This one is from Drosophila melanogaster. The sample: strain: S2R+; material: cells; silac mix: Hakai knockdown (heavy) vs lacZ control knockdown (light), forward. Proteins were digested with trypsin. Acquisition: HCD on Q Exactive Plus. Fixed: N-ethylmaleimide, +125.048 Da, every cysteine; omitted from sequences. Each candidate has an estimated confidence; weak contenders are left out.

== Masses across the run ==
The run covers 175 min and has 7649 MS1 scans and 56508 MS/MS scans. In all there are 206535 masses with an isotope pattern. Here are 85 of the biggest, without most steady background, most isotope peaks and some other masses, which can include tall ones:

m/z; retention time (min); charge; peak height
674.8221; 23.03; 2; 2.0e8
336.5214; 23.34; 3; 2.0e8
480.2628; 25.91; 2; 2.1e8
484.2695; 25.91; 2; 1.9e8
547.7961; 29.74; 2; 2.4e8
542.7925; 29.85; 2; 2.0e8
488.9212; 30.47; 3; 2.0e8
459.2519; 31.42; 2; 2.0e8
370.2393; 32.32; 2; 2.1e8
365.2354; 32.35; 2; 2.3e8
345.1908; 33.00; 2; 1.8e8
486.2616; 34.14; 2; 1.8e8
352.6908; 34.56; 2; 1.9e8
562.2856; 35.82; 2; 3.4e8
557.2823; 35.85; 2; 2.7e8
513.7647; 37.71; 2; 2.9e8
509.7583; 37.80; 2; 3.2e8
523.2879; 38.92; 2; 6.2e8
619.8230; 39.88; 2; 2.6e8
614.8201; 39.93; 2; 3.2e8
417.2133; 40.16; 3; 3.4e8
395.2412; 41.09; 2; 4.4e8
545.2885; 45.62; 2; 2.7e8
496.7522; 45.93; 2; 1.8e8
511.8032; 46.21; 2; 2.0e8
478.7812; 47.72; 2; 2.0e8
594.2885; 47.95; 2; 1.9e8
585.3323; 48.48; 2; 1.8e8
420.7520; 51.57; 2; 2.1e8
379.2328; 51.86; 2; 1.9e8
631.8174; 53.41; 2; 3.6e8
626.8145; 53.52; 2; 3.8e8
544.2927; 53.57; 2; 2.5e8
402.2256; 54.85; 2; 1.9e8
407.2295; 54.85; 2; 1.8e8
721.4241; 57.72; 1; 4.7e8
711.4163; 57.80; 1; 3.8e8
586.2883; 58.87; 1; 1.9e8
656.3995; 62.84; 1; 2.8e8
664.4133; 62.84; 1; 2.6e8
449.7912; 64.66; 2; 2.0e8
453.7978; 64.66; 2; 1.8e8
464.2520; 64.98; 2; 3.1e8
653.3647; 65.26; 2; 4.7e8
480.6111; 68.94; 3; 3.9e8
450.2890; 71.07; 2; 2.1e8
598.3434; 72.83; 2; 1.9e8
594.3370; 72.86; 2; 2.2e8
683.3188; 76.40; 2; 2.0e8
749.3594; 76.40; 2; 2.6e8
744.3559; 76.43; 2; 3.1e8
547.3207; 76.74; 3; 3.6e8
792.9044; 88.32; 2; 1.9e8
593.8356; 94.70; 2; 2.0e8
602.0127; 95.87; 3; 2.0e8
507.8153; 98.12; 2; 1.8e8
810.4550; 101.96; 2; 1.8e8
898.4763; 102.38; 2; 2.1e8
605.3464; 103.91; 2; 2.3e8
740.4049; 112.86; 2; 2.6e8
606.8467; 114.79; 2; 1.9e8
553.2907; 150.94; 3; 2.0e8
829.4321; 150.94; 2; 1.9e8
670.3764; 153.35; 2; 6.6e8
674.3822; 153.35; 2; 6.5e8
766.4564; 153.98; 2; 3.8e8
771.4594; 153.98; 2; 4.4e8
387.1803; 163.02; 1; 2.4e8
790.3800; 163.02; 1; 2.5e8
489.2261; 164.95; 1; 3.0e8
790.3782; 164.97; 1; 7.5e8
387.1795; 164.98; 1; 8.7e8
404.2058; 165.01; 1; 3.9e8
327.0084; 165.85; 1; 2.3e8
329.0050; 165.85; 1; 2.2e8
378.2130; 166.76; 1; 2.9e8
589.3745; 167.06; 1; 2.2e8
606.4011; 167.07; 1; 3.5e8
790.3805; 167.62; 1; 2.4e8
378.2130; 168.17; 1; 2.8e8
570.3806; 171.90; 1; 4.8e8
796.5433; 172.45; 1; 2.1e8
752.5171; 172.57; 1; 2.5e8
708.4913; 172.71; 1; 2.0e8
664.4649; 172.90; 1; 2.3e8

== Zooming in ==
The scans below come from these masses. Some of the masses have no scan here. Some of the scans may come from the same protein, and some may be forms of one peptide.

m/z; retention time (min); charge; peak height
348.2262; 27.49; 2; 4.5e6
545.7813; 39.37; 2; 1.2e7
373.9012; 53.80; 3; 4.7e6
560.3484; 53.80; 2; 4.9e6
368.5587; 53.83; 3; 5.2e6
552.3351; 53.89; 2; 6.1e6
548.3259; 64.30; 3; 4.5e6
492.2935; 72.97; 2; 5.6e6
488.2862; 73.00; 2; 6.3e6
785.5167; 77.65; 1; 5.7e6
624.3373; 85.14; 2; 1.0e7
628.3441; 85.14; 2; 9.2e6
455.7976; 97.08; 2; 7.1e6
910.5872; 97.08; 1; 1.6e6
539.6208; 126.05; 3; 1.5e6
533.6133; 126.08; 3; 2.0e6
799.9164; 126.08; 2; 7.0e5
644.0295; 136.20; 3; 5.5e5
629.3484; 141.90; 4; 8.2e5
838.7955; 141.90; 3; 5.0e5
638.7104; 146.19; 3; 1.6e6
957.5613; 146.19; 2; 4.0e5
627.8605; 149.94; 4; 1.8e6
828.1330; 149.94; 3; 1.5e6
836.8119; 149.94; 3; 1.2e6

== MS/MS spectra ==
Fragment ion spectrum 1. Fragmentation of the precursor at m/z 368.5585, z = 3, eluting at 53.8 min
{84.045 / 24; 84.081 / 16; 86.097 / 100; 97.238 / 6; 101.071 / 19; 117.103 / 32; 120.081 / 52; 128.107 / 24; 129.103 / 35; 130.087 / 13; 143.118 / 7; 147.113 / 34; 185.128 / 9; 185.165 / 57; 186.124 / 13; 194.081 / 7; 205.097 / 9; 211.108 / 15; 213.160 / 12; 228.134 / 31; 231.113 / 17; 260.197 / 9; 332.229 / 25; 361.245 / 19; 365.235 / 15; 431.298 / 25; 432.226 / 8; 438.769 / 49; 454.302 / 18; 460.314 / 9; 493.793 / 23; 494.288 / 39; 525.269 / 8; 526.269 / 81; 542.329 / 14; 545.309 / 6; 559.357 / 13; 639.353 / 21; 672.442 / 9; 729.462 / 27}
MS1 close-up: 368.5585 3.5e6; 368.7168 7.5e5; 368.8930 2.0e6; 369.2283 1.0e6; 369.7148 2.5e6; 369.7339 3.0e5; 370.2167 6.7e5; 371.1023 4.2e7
Candidate sequences:
1. VQFGLQVGKK (prob. 99%)
From: Pyruvate kinase (Pyk, O62619)
Peaks accounted for: {"86.097": "imm. L/I", "120.081": "imm. F", "438.769": "y8²⁺", "494.288": "y9-NH3²⁺", "129.103": "y1-H2O", "147.113": "y1", "228.134": "b2", "729.462": "y7", "332.229": "y3", "431.298": "y4", "84.045": "imm. Q-NH3", "101.071": "imm. Q", "84.081": "imm. K-NH3", "365.235": "y7²⁺", "211.108": "b2-NH3", "542.329": "y5-NH3", "559.357": "y5", "186.124": "internal-GK", "130.087": "y1-NH3", "205.097": "internal-FG", "672.442": "y6", "432.226": "b4", "545.309": "b5"}

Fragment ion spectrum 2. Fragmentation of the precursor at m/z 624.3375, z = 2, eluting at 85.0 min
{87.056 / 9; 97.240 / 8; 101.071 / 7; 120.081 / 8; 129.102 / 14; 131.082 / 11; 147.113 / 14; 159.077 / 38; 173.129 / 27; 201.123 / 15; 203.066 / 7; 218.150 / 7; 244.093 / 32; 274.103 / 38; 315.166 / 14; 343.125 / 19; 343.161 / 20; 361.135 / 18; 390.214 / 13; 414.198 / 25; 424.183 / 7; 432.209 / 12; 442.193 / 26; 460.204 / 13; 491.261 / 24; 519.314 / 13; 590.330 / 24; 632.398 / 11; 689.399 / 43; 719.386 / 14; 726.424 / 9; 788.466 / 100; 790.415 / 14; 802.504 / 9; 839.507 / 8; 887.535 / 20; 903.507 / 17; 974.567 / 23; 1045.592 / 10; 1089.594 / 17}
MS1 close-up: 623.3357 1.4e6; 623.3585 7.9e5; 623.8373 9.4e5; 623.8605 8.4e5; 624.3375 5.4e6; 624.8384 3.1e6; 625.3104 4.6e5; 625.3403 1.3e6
Candidate sequences:
1. TGDSVVVVTGWK (prob. 99%)
From: Pyruvate kinase (Pyk, O62619)
Peaks accounted for: {"788.466": "y7", "689.399": "y6", "159.077": "b2", "274.103": "b3", "173.129": "internal-VT-CO", "442.193": "b5-H2O", "491.261": "y4", "590.330": "y5", "974.567": "y9", "887.535": "y8", "343.125": "b4-H2O", "361.135": "b4", "1089.594": "y10", "201.123": "internal-VT", "129.102": "y1-H2O", "147.113": "y1", "390.214": "y3", "460.204": "b5", "432.209": "a5", "131.082": "a2", "203.066": "internal-DS"}

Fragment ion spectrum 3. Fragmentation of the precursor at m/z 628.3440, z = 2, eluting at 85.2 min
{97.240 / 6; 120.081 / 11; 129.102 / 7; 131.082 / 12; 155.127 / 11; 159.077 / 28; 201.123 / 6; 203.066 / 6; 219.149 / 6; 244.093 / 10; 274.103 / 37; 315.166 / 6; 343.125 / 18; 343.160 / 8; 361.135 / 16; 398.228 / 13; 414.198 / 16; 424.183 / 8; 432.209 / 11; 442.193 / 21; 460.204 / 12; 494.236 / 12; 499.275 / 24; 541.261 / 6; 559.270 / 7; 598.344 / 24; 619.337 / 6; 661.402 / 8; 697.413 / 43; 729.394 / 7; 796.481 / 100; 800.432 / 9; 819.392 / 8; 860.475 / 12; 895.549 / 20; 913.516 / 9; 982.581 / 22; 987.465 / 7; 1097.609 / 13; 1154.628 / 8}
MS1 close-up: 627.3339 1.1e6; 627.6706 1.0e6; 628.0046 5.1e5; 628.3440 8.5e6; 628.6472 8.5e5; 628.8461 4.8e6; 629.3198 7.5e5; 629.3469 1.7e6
Compared with scan 2, the neutral mass is about 8.01 Da heavier. Shared peaks include that scan's b2, b3, b4 and b5. Shifted by that mass: scan 2's y1 to 155.127, y3 to 398.228, y4 to 499.275, y5 to 598.344, y6 to 697.413.
Candidate sequences:
1. TGDSVVVVTGWK[Label:13C(6)15N(2)] (prob. 99%)
From: Pyruvate kinase (Pyk, O62619)
Peaks accounted for: {"796.481": "y7", "697.413": "y6", "274.103": "b3", "159.077": "b2", "499.275": "y4", "598.344": "y5", "982.581": "y9", "442.193": "b5-H2O", "895.549": "y8", "343.125": "b4-H2O", "361.135": "b4", "398.228": "y3", "1097.609": "y10", "460.204": "b5", "131.082": "a2", "432.209": "a5", "155.127": "y1", "1154.628": "y11", "559.270": "b6", "619.337": "precursor-H2O²⁺", "201.123": "internal-VT", "203.066": "internal-DS", "541.261": "b6-H2O"}

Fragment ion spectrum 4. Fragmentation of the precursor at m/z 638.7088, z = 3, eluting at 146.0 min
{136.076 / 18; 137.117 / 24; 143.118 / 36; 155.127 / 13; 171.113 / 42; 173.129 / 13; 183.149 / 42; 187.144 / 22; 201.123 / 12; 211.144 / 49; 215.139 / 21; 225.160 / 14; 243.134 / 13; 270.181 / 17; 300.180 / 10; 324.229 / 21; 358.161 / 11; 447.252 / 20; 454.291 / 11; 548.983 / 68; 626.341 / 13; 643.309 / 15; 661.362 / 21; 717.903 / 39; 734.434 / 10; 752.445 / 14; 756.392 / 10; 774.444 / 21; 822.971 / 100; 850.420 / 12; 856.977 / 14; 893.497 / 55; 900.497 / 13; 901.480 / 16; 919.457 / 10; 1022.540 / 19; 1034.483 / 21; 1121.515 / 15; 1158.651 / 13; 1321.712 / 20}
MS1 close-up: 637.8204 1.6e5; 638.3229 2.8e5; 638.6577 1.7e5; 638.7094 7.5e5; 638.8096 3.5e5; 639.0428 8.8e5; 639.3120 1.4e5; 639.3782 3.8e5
Candidate sequences:
1. GLVPLIYK[Label:13C(6)15N(2)]EPGLGDWLK[Label:13C(6)15N(2)] (prob. 99%)
From: Pyruvate kinase (Pyk, O62619)
Peaks accounted for: {"822.971": "y14²⁺", "548.983": "y14³⁺", "893.497": "y8", "211.144": "internal-PL", "183.149": "internal-PL-CO", "171.113": "b2", "717.903": "y12²⁺", "143.118": "a2", "137.117": "y1-H2O", "324.229": "internal-PLI", "774.444": "y13²⁺", "661.362": "y11²⁺", "447.252": "y8²⁺", "1321.712": "y11", "1022.540": "y9", "136.076": "imm. Y", "270.181": "b3", "752.445": "internal-PLIYK[Label:13C(6)15N(2)]E", "626.341": "y5", "1158.651": "y10", "155.127": "y1", "454.291": "y3", "300.180": "internal-YK[Label:13C(6)15N(2)]"}

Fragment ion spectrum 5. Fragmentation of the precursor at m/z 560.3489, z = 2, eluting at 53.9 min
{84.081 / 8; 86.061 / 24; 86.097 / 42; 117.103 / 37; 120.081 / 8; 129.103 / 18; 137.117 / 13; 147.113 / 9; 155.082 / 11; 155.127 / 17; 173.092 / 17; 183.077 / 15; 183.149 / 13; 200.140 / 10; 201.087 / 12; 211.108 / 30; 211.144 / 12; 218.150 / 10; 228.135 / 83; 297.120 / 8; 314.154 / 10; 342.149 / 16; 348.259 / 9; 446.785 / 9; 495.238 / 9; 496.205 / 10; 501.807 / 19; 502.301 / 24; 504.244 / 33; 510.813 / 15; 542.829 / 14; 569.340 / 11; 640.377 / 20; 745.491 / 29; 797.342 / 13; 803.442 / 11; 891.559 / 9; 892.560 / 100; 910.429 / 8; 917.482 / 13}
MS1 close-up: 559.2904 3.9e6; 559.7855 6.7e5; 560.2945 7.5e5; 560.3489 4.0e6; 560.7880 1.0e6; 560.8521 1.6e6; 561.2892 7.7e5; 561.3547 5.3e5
Against scan 1, this peptide measures about 16.03 Da heavier. The peaks in common include scan 1's b2. Shifted by that mass, divided by the ion's charge: scan 1's y3 to 348.259, y7 to 745.491, y8²⁺ to 446.785.
Candidate sequences:
1. VQFGLQVGK[Label:13C(6)15N(2)]K[Label:13C(6)15N(2)] (prob. 99%)
From: Pyruvate kinase (Pyk, O62619)
Peaks accounted for: {"892.560": "y8", "228.135": "b2", "86.097": "imm. L/I", "211.108": "b2-NH3", "745.491": "y7", "502.301": "y9-NH3²⁺", "155.127": "y1", "510.813": "y9²⁺", "137.117": "y1-H2O", "200.140": "a2", "348.259": "y3", "446.785": "y8²⁺", "120.081": "imm. F"}

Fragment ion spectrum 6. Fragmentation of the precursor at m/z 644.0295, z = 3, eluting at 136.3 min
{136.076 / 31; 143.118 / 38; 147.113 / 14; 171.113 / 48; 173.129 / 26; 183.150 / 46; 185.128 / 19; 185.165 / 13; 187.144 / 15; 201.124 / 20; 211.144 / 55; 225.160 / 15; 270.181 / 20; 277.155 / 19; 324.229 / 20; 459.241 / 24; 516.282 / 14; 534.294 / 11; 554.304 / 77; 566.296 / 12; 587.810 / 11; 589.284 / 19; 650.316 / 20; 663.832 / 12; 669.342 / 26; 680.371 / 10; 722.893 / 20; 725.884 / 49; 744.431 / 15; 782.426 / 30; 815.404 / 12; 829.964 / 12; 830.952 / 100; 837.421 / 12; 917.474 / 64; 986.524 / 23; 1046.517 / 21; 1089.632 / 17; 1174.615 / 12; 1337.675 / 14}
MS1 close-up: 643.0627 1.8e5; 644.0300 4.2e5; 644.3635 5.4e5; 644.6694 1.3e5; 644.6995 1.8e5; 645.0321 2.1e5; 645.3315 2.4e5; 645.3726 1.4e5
Relative to scan 4, the neutral mass is about 15.96 Da heavier. The peaks in common include scan 4's b2 and b3. Shifted by that mass, divided by the ion's charge: scan 4's y10 to 1174.615, y11 to 1337.675, y11²⁺ to 669.342, y12²⁺ to 725.884, y13²⁺ to 782.426.
Candidate sequences:
1. GLVPLIYKEPGLGDW[Dioxidation]LK (prob. 85%)
From: Pyruvate kinase (Pyk, O62619)
Peaks accounted for: {"830.952": "y14²⁺", "554.304": "y14³⁺", "917.474": "y8", "211.144": "internal-PL", "725.884": "y12²⁺", "171.113": "b2", "183.150": "internal-PL-CO", "143.118": "a2", "136.076": "imm. Y", "782.426": "y13²⁺", "669.342": "y11²⁺", "459.241": "y8²⁺", "1046.517": "y9", "650.316": "y5", "324.229": "internal-PLI", "270.181": "b3", "277.155": "internal-IY", "744.431": "internal-PLIYKE", "147.113": "y1", "1337.675": "y11", "1174.615": "y10", "534.294": "internal-IYKE", "587.810": "y10²⁺"}

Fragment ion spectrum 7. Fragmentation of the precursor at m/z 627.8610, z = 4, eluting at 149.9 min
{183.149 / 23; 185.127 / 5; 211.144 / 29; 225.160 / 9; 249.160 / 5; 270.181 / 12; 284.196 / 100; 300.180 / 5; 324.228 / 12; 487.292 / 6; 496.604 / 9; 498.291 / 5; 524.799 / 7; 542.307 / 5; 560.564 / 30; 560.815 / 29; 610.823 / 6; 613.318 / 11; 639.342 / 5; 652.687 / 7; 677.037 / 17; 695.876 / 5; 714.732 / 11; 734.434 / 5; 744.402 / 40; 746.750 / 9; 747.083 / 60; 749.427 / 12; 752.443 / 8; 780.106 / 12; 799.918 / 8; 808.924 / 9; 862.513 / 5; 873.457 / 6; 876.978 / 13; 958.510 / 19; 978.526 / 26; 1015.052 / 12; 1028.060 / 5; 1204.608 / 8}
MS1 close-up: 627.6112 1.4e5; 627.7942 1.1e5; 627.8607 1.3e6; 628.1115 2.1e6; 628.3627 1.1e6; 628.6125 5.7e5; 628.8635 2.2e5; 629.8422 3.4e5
Compared with scan 4, the neutral mass is about 594.31 Da heavier. The peaks in common include that scan's b3. Moved by the same mass, divided by the ion's charge: that scan's y1 to 749.427 (y6 here), y8²⁺ to 744.402 (y13²⁺ here), y11²⁺ to 958.510 (y16²⁺ here), y12²⁺ to 1015.052 (y17²⁺ here), y14³⁺ to 747.083 (y19³⁺ here).
Candidate sequences:
1. GLVPLIYK[Label:13C(6)15N(2)]EPGLGDWLK[Label:13C(6)15N(2)]DVDVR[Label:13C(6)15N(4)] (prob. 99%)
From: Pyruvate kinase (Pyk, O62619)
Peaks accounted for: {"284.196": "y2", "747.083": "y19³⁺", "744.402": "y13²⁺", "560.564": "y19⁴⁺", "560.815": "y19⁴⁺ M+1", "211.144": "internal-PL", "183.149": "internal-PL-CO", "958.510": "y16²⁺", "677.037": "y17³⁺", "876.978": "y15²⁺", "749.427": "y6", "780.106": "y20³⁺", "324.228": "internal-PLI", "270.181": "b3", "1015.052": "y17²⁺", "714.732": "y18³⁺", "613.318": "y5", "496.604": "y13³⁺", "808.924": "y14²⁺", "799.918": "y14-H2O²⁺", "752.443": "internal-PLIYK[Label:13C(6)15N(2)]E", "524.799": "y8²⁺", "610.823": "y10²⁺", "487.292": "internal-PLIY", "185.127": "y1", "639.342": "y16³⁺", "300.180": "internal-YK[Label:13C(6)15N(2)]", "498.291": "y4", "542.307": "internal-IYK[Label:13C(6)15N(2)]E", "862.513": "y7", "695.876": "y12²⁺"}

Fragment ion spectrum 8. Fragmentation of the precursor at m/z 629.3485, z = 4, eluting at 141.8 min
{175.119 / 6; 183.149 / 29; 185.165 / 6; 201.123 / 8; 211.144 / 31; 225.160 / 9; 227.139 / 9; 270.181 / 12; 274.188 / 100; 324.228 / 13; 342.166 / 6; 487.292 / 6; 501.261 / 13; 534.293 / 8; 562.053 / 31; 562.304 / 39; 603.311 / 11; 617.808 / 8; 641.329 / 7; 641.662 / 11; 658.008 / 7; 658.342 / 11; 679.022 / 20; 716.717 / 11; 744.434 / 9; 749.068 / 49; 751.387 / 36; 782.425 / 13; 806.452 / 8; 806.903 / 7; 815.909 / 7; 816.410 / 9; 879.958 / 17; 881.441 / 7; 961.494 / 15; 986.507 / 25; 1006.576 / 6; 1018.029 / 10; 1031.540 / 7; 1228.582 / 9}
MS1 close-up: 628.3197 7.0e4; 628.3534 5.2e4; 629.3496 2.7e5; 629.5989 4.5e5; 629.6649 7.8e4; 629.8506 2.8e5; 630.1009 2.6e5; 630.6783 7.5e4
Compared with scan 6, this peptide measures about 584.30 Da heavier. Recurring here: that scan's b3. Moved by the same mass, divided by the ion's charge: scan 6's y8²⁺ to 751.387 (y13²⁺ here), y10²⁺ to 879.958 (y15²⁺ here), y11²⁺ to 961.494 (y16²⁺ here), y12²⁺ to 1018.029 (y17²⁺ here), y14³⁺ to 749.068 (y19³⁺ here).
Candidate sequences:
1. GLVPLIYKEPGLGDW[Dioxidation]LKDVDVR (prob. 85%)
From: Pyruvate kinase (Pyk, O62619)
Peaks accounted for: {"274.188": "y2", "749.068": "y19³⁺", "562.304": "y19⁴⁺ M+1", "751.387": "y13²⁺", "211.144": "internal-PL", "562.053": "y19⁴⁺", "183.149": "internal-PL-CO", "679.022": "y17³⁺", "879.958": "y15²⁺", "961.494": "y16²⁺", "501.261": "y13³⁺", "324.228": "internal-PLI", "270.181": "b3", "716.717": "y18³⁺", "641.662": "y16³⁺ M+1", "603.311": "y5", "1018.029": "y17²⁺", "816.410": "y14²⁺ M+1", "744.434": "internal-PLIYKE", "534.293": "internal-IYKE", "617.808": "y10²⁺", "806.903": "y14-H2O²⁺", "641.329": "y16³⁺", "815.909": "y14²⁺", "487.292": "internal-PLIY", "175.119": "y1"}

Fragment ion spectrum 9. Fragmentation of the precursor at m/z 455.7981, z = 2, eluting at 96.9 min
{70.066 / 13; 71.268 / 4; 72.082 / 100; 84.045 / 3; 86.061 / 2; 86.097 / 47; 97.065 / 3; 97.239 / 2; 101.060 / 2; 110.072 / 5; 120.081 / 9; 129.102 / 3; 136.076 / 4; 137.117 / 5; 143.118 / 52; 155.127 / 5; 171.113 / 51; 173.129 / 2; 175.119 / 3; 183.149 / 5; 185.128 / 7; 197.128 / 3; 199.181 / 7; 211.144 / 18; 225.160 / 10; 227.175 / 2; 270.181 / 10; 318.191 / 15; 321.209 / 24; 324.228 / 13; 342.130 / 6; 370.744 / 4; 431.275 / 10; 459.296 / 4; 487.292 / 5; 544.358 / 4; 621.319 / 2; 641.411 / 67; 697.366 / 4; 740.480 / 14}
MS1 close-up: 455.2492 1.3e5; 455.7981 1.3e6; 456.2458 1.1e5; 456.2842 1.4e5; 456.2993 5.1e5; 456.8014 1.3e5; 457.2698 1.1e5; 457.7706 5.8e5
Compared with scan 4, this peptide measures about 1003.52 Da lighter. Shared peaks include that scan's b2, b3 and y1. Moved by the same mass, divided by the ion's charge: scan 4's y11 to 318.191 (y2 here), y14²⁺ to 321.209 (y5²⁺ here).
Candidate sequences:
1. GLVPLIYK[Label:13C(6)15N(2)] (prob. 99%)
From: Pyruvate kinase (Pyk, O62619)
Peaks accounted for: {"72.082": "imm. V", "641.411": "y5", "143.118": "a2", "171.113": "b2", "86.097": "imm. L/I", "321.209": "y5²⁺", "211.144": "internal-PL", "318.191": "y2", "740.480": "y6", "324.228": "internal-PLI", "70.066": "imm. P", "270.181": "b3", "431.275": "y3", "199.181": "internal-LI-CO", "155.127": "y1", "137.117": "y1-H2O", "183.149": "internal-PL-CO", "487.292": "internal-PLIY", "370.744": "y6²⁺", "544.358": "y4", "136.076": "imm. Y", "197.128": "internal-VP", "227.175": "internal-LI"}

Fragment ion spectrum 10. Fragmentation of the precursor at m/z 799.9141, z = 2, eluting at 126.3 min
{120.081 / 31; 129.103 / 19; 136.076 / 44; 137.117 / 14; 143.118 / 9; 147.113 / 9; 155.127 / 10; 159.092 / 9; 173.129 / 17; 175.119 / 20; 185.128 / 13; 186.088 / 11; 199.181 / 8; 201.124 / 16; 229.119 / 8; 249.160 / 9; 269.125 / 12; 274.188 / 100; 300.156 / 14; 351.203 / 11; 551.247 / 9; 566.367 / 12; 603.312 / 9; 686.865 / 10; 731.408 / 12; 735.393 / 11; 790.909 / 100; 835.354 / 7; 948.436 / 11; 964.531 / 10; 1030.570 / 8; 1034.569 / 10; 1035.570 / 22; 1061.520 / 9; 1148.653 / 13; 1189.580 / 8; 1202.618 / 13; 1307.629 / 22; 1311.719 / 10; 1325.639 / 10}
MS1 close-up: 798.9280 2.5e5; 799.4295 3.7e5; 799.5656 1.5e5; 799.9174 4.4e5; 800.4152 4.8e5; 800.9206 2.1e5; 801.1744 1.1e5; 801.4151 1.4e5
Against scan 8, this peptide measures about 915.55 Da lighter. The peaks in common include scan 8's y1, y2 and y5.
Candidate sequences:
1. EPGLGDWLKDVDVR (prob. 99%)
From: Pyruvate kinase (Pyk, O62619)
Peaks accounted for: {"790.909": "precursor-H2O²⁺", "274.188": "y2", "1307.629": "b12-H2O", "175.119": "y1", "1202.618": "y10", "731.408": "y6", "735.393": "y13²⁺", "1325.639": "b12", "686.865": "y12²⁺", "159.092": "imm. W", "603.312": "y5", "551.247": "b6-H2O", "1030.570": "y8"}

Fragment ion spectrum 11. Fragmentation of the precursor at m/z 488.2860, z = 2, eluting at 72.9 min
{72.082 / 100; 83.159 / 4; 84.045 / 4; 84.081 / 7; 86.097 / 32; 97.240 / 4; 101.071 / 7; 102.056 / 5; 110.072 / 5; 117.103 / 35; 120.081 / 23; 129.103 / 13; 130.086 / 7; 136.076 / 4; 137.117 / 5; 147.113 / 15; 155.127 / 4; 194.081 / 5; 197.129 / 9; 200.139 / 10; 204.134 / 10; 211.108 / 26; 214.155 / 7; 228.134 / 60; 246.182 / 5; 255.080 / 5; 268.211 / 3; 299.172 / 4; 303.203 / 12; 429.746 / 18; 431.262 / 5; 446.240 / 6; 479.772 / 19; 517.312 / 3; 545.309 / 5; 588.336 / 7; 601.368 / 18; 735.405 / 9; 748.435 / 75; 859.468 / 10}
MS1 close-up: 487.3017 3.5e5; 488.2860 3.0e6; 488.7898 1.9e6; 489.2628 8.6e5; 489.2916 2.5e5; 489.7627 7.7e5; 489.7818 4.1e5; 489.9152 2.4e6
Against scan 1, the neutral mass is about 128.10 Da lighter. Recurring here: that scan's b2, b5 and y1. Shifted by that mass: that scan's y3 to 204.134 (y2 here), y4 to 303.203 (y3 here), y5 to 431.262 (y4 here), y7 to 601.368 (y6 here).
Candidate sequences:
1. VQFGLQVGK (prob. 99%)
From: Pyruvate kinase (Pyk, O62619)
Peaks accounted for: {"72.082": "imm. V", "748.435": "y7", "228.134": "b2", "86.097": "imm. L/I", "211.108": "b2-NH3", "120.081": "imm. F", "479.772": "precursor-NH3²⁺", "601.368": "y6", "147.113": "y1", "129.103": "y1-H2O", "303.203": "y3", "200.139": "a2", "859.468": "y8-NH3", "204.134": "y2", "130.086": "y1-NH3", "101.071": "imm. Q", "84.081": "imm. K-NH3", "446.240": "internal-QFGL", "431.262": "y4", "545.309": "b5", "84.045": "imm. Q-NH3", "299.172": "internal-GLQ", "517.312": "a5"}

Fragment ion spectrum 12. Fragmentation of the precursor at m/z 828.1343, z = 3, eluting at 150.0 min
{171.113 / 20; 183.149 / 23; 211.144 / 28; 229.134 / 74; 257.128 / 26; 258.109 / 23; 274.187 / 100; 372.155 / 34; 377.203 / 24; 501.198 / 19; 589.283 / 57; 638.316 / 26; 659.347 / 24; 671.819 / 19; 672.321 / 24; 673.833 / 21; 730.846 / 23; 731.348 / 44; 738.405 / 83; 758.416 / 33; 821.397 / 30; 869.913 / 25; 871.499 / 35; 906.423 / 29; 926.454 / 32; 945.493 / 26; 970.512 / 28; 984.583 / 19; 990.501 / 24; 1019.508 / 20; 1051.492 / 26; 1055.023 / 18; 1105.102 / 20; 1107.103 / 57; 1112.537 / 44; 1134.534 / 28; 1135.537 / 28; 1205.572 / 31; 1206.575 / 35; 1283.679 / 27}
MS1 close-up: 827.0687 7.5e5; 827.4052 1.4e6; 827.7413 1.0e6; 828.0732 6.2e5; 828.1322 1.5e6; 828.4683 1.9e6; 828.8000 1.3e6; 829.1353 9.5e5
Relative to scan 8, the neutral mass is about 31.98 Da lighter. Recurring here: scan 8's y2. Shifted by that mass, divided by the ion's charge: that scan's y16²⁺ to 945.493, y19³⁺ to 738.405.
Candidate sequences:
1. GLVPLIYKEPGLGDWLKDVDVR (prob. 60%)
From: Pyruvate kinase (Pyk, O62619), if the peptide is right
Peaks accounted for: {"274.187": "y2", "738.405": "y19³⁺", "1107.103": "y19²⁺", "945.493": "y16²⁺", "171.113": "b2", "1105.102": "b20²⁺"}

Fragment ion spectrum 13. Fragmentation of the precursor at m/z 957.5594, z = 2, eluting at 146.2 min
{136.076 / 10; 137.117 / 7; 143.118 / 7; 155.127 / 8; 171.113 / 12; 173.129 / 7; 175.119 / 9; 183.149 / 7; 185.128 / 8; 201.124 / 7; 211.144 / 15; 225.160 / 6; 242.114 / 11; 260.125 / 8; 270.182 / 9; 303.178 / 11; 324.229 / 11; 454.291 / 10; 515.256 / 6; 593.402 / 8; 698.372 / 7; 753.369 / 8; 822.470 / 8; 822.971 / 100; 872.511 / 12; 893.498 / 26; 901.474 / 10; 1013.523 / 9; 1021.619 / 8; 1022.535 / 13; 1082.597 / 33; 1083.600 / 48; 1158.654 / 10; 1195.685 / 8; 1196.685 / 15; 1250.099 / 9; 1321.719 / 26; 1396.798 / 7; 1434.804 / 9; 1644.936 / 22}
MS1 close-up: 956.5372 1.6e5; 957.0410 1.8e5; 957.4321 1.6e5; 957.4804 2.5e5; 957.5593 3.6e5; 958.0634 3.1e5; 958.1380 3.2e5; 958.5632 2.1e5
The same neutral mass as scan 4, in a different charge state and at about the same time. Shared peaks include that scan's b3, y1, y3, y8, y9, y10, y11 and y14²⁺.
Candidate sequences:
1. GLVPLIYK[Label:13C(6)15N(2)]EPGLGDWLK[Label:13C(6)15N(2)] (prob. 99%)
From: Pyruvate kinase (Pyk, O62619)
Peaks accounted for: {"822.971": "y14²⁺", "1321.719": "y11", "893.498": "y8", "1644.936": "y14", "211.144": "internal-PL", "1022.535": "y9", "171.113": "b2", "872.511": "y15²⁺", "324.229": "internal-PLI", "454.291": "y3", "136.076": "imm. Y", "1158.654": "y10", "1434.804": "y12", "270.182": "b3", "593.402": "b6", "1021.619": "b9", "155.127": "y1", "137.117": "y1-H2O", "183.149": "internal-PL-CO", "143.118": "a2"}

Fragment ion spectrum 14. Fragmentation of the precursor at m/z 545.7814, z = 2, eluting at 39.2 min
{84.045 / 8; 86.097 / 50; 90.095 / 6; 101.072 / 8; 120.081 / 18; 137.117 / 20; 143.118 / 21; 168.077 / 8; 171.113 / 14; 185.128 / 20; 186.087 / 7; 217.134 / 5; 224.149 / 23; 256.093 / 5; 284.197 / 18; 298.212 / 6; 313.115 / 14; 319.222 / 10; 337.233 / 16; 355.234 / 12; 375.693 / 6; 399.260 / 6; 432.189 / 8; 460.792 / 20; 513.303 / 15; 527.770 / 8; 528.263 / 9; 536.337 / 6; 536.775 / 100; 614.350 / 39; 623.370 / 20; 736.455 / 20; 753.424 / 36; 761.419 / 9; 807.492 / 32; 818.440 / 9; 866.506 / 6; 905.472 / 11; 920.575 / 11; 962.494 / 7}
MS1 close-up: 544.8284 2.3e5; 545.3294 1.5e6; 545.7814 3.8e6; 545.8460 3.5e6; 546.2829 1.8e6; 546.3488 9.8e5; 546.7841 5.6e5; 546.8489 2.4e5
Candidate sequences:
1. QGSGFTNTIR[Label:13C(6)15N(4)] (prob. 99%)
From: Pyruvate kinase (Pyk, O62619)
Peaks accounted for: {"536.775": "precursor-H2O²⁺", "86.097": "imm. L/I", "614.350": "y5", "185.128": "y1", "120.081": "imm. F", "513.303": "y4", "313.115": "b4-NH3", "905.472": "y8", "818.440": "y7", "761.419": "y6", "168.077": "b2-H2O", "84.045": "imm. Q-NH3", "101.072": "a1", "962.494": "y9", "186.087": "b2", "399.260": "y3", "298.212": "y2", "256.093": "b3-NH3"}

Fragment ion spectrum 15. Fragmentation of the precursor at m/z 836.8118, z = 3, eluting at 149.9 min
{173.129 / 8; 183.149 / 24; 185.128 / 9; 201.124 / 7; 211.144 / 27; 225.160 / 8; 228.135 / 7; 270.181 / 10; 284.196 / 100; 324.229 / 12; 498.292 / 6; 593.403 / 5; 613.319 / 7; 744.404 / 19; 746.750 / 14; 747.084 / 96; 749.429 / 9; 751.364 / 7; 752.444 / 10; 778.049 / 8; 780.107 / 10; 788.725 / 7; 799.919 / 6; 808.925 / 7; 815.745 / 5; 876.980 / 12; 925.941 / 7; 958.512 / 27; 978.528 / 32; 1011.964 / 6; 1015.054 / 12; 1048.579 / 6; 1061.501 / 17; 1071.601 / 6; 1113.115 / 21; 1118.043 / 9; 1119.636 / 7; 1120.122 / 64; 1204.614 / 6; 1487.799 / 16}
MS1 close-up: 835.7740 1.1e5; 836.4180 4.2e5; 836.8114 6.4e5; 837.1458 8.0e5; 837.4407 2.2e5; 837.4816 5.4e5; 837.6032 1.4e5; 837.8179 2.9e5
The same neutral mass as scan 7, at another charge and at about the same time. Recurring here: scan 7's y6, y13²⁺, y14²⁺, y15²⁺, y16²⁺, y17²⁺, y19³⁺ and y20³⁺.
Candidate sequences:
1. GLVPLIYK[Label:13C(6)15N(2)]EPGLGDWLK[Label:13C(6)15N(2)]DVDVR[Label:13C(6)15N(4)] (prob. 99%)
From: Pyruvate kinase (Pyk, O62619)
Peaks accounted for: {"284.196": "y2", "747.084": "y19³⁺", "1120.122": "y19²⁺", "211.144": "internal-PL", "958.512": "y16²⁺", "183.149": "internal-PL-CO", "1113.115": "b20²⁺", "744.404": "y13²⁺", "1487.799": "y13", "324.229": "internal-PLI", "876.980": "y15²⁺", "1015.054": "y17²⁺", "780.107": "y20³⁺", "270.181": "b3", "752.444": "internal-PLIYK[Label:13C(6)15N(2)]E", "749.429": "y6", "185.128": "y1", "808.925": "y14²⁺", "613.319": "y5", "228.135": "internal-GLG", "498.292": "y4", "799.919": "y14-H2O²⁺", "1071.601": "y18²⁺", "593.403": "b6"}

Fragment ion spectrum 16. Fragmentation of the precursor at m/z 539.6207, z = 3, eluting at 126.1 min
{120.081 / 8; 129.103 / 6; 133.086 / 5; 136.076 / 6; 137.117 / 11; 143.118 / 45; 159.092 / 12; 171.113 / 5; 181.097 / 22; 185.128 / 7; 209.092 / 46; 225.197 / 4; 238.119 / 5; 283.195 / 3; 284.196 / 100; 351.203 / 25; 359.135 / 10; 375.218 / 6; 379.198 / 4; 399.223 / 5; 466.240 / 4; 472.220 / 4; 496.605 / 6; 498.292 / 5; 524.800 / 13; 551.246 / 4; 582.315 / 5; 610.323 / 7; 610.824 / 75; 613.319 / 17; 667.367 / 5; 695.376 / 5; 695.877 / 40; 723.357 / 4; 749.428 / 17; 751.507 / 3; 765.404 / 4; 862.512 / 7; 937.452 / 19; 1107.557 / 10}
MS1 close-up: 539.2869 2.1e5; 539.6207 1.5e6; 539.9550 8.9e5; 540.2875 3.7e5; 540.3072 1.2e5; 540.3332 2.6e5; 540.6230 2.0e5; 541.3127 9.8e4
Compared with scan 15, this peptide measures about 891.57 Da lighter. Shared peaks include scan 15's y1, y2, y4, y5 and y6.
Candidate sequences:
1. EPGLGDWLK[Label:13C(6)15N(2)]DVDVR[Label:13C(6)15N(4)] (prob. 99%)
From: Pyruvate kinase (Pyk, O62619)
Peaks accounted for: {"284.196": "y2", "610.824": "y10²⁺", "209.092": "b2-H2O", "143.118": "internal-GL-CO", "695.877": "y12²⁺", "613.319": "y5", "749.428": "y6", "524.800": "y8²⁺", "159.092": "imm. W", "359.135": "internal-GDW", "185.128": "y1", "862.512": "y7", "496.605": "y13³⁺", "375.218": "y6²⁺", "667.367": "y11²⁺", "399.223": "y3", "582.315": "y9²⁺", "171.113": "internal-GL", "498.292": "y4", "466.240": "internal-K[Label:13C(6)15N(2)]DVD", "472.220": "internal-LGDW", "551.246": "b6-H2O", "379.198": "b4-H2O"}

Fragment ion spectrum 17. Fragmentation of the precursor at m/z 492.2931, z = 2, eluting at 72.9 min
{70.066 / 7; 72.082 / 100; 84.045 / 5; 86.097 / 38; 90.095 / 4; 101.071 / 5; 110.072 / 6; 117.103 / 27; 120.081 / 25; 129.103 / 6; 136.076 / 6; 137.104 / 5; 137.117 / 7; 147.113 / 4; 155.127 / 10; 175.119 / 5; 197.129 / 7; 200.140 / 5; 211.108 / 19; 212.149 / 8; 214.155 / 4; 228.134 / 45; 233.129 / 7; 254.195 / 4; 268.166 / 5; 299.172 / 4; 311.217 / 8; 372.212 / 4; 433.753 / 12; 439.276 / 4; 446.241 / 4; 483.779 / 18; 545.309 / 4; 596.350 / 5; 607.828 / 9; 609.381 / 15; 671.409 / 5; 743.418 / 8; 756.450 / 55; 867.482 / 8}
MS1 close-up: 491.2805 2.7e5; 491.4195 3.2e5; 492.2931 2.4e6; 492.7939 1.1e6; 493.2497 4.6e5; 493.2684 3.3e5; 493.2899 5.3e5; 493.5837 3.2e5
Relative to scan 11, the neutral mass is about 8.01 Da heavier. The peaks in common include that scan's b2 and b5. Moved by the same mass: that scan's y1 to 155.127, y2 to 212.149, y3 to 311.217, y4 to 439.276, y6 to 609.381.
Candidate sequences:
1. VQFGLQVGK[Label:13C(6)15N(2)] (prob. 99%)
From: Pyruvate kinase (Pyk, O62619)
Peaks accounted for: {"72.082": "imm. V", "756.450": "y7", "228.134": "b2", "86.097": "imm. L/I", "120.081": "imm. F", "211.108": "b2-NH3", "483.779": "precursor-NH3²⁺", "609.381": "y6", "155.127": "y1", "311.217": "y3", "212.149": "y2", "867.482": "y8-NH3", "137.117": "y1-H2O", "84.045": "imm. Q-NH3", "101.071": "imm. Q", "200.140": "a2", "545.309": "b5", "446.241": "internal-QFGL", "439.276": "y4", "299.172": "internal-GLQ"}

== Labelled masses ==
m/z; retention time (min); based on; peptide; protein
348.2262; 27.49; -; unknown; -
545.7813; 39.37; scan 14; QGSGFTNTIR[Label:13C(6)15N(4)]; Pyk
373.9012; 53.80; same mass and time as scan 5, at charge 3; VQFGLQVGK[Label:13C(6)15N(2)]K[Label:13C(6)15N(2)]; Pyk
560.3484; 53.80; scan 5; VQFGLQVGK[Label:13C(6)15N(2)]K[Label:13C(6)15N(2)]; Pyk
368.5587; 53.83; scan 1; VQFGLQVGKK; Pyk
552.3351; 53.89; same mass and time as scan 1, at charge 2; VQFGLQVGKK; Pyk
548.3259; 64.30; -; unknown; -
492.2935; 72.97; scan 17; VQFGLQVGK[Label:13C(6)15N(2)]; Pyk
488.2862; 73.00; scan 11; VQFGLQVGK; Pyk
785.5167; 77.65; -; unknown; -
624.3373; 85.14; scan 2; TGDSVVVVTGWK; Pyk
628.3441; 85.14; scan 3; TGDSVVVVTGWK[Label:13C(6)15N(2)]; Pyk
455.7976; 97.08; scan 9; GLVPLIYK[Label:13C(6)15N(2)]; Pyk
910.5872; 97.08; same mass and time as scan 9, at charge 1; GLVPLIYK[Label:13C(6)15N(2)]; Pyk
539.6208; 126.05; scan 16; EPGLGDWLK[Label:13C(6)15N(2)]DVDVR[Label:13C(6)15N(4)]; Pyk
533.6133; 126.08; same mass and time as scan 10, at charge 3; EPGLGDWLKDVDVR; Pyk
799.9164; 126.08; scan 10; EPGLGDWLKDVDVR; Pyk
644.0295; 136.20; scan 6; GLVPLIYKEPGLGDW[Dioxidation]LK; Pyk
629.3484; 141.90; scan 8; GLVPLIYKEPGLGDW[Dioxidation]LKDVDVR; Pyk
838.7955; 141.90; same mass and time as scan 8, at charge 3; GLVPLIYKEPGLGDW[Dioxidation]LKDVDVR; Pyk
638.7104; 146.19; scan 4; GLVPLIYK[Label:13C(6)15N(2)]EPGLGDWLK[Label:13C(6)15N(2)]; Pyk
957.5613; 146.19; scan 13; GLVPLIYK[Label:13C(6)15N(2)]EPGLGDWLK[Label:13C(6)15N(2)]; Pyk
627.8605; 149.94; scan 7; GLVPLIYK[Label:13C(6)15N(2)]EPGLGDWLK[Label:13C(6)15N(2)]DVDVR[Label:13C(6)15N(4)]; Pyk
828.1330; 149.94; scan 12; GLVPLIYKEPGLGDWLKDVDVR (uncertain); Pyk, if the peptide is right
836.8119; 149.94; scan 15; GLVPLIYK[Label:13C(6)15N(2)]EPGLGDWLK[Label:13C(6)15N(2)]DVDVR[Label:13C(6)15N(4)]; Pyk

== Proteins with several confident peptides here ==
- Scans 1, 2, 3, 4, 5, 6, 7, 8, 9, 10, 11, 13, 14, 15, 16 and 17: 8 peptides of Pyruvate kinase (Pyk, O62619). These scans cover residues 470-501 and 507-528 of its 533 residues. Scan 12 may belong here too.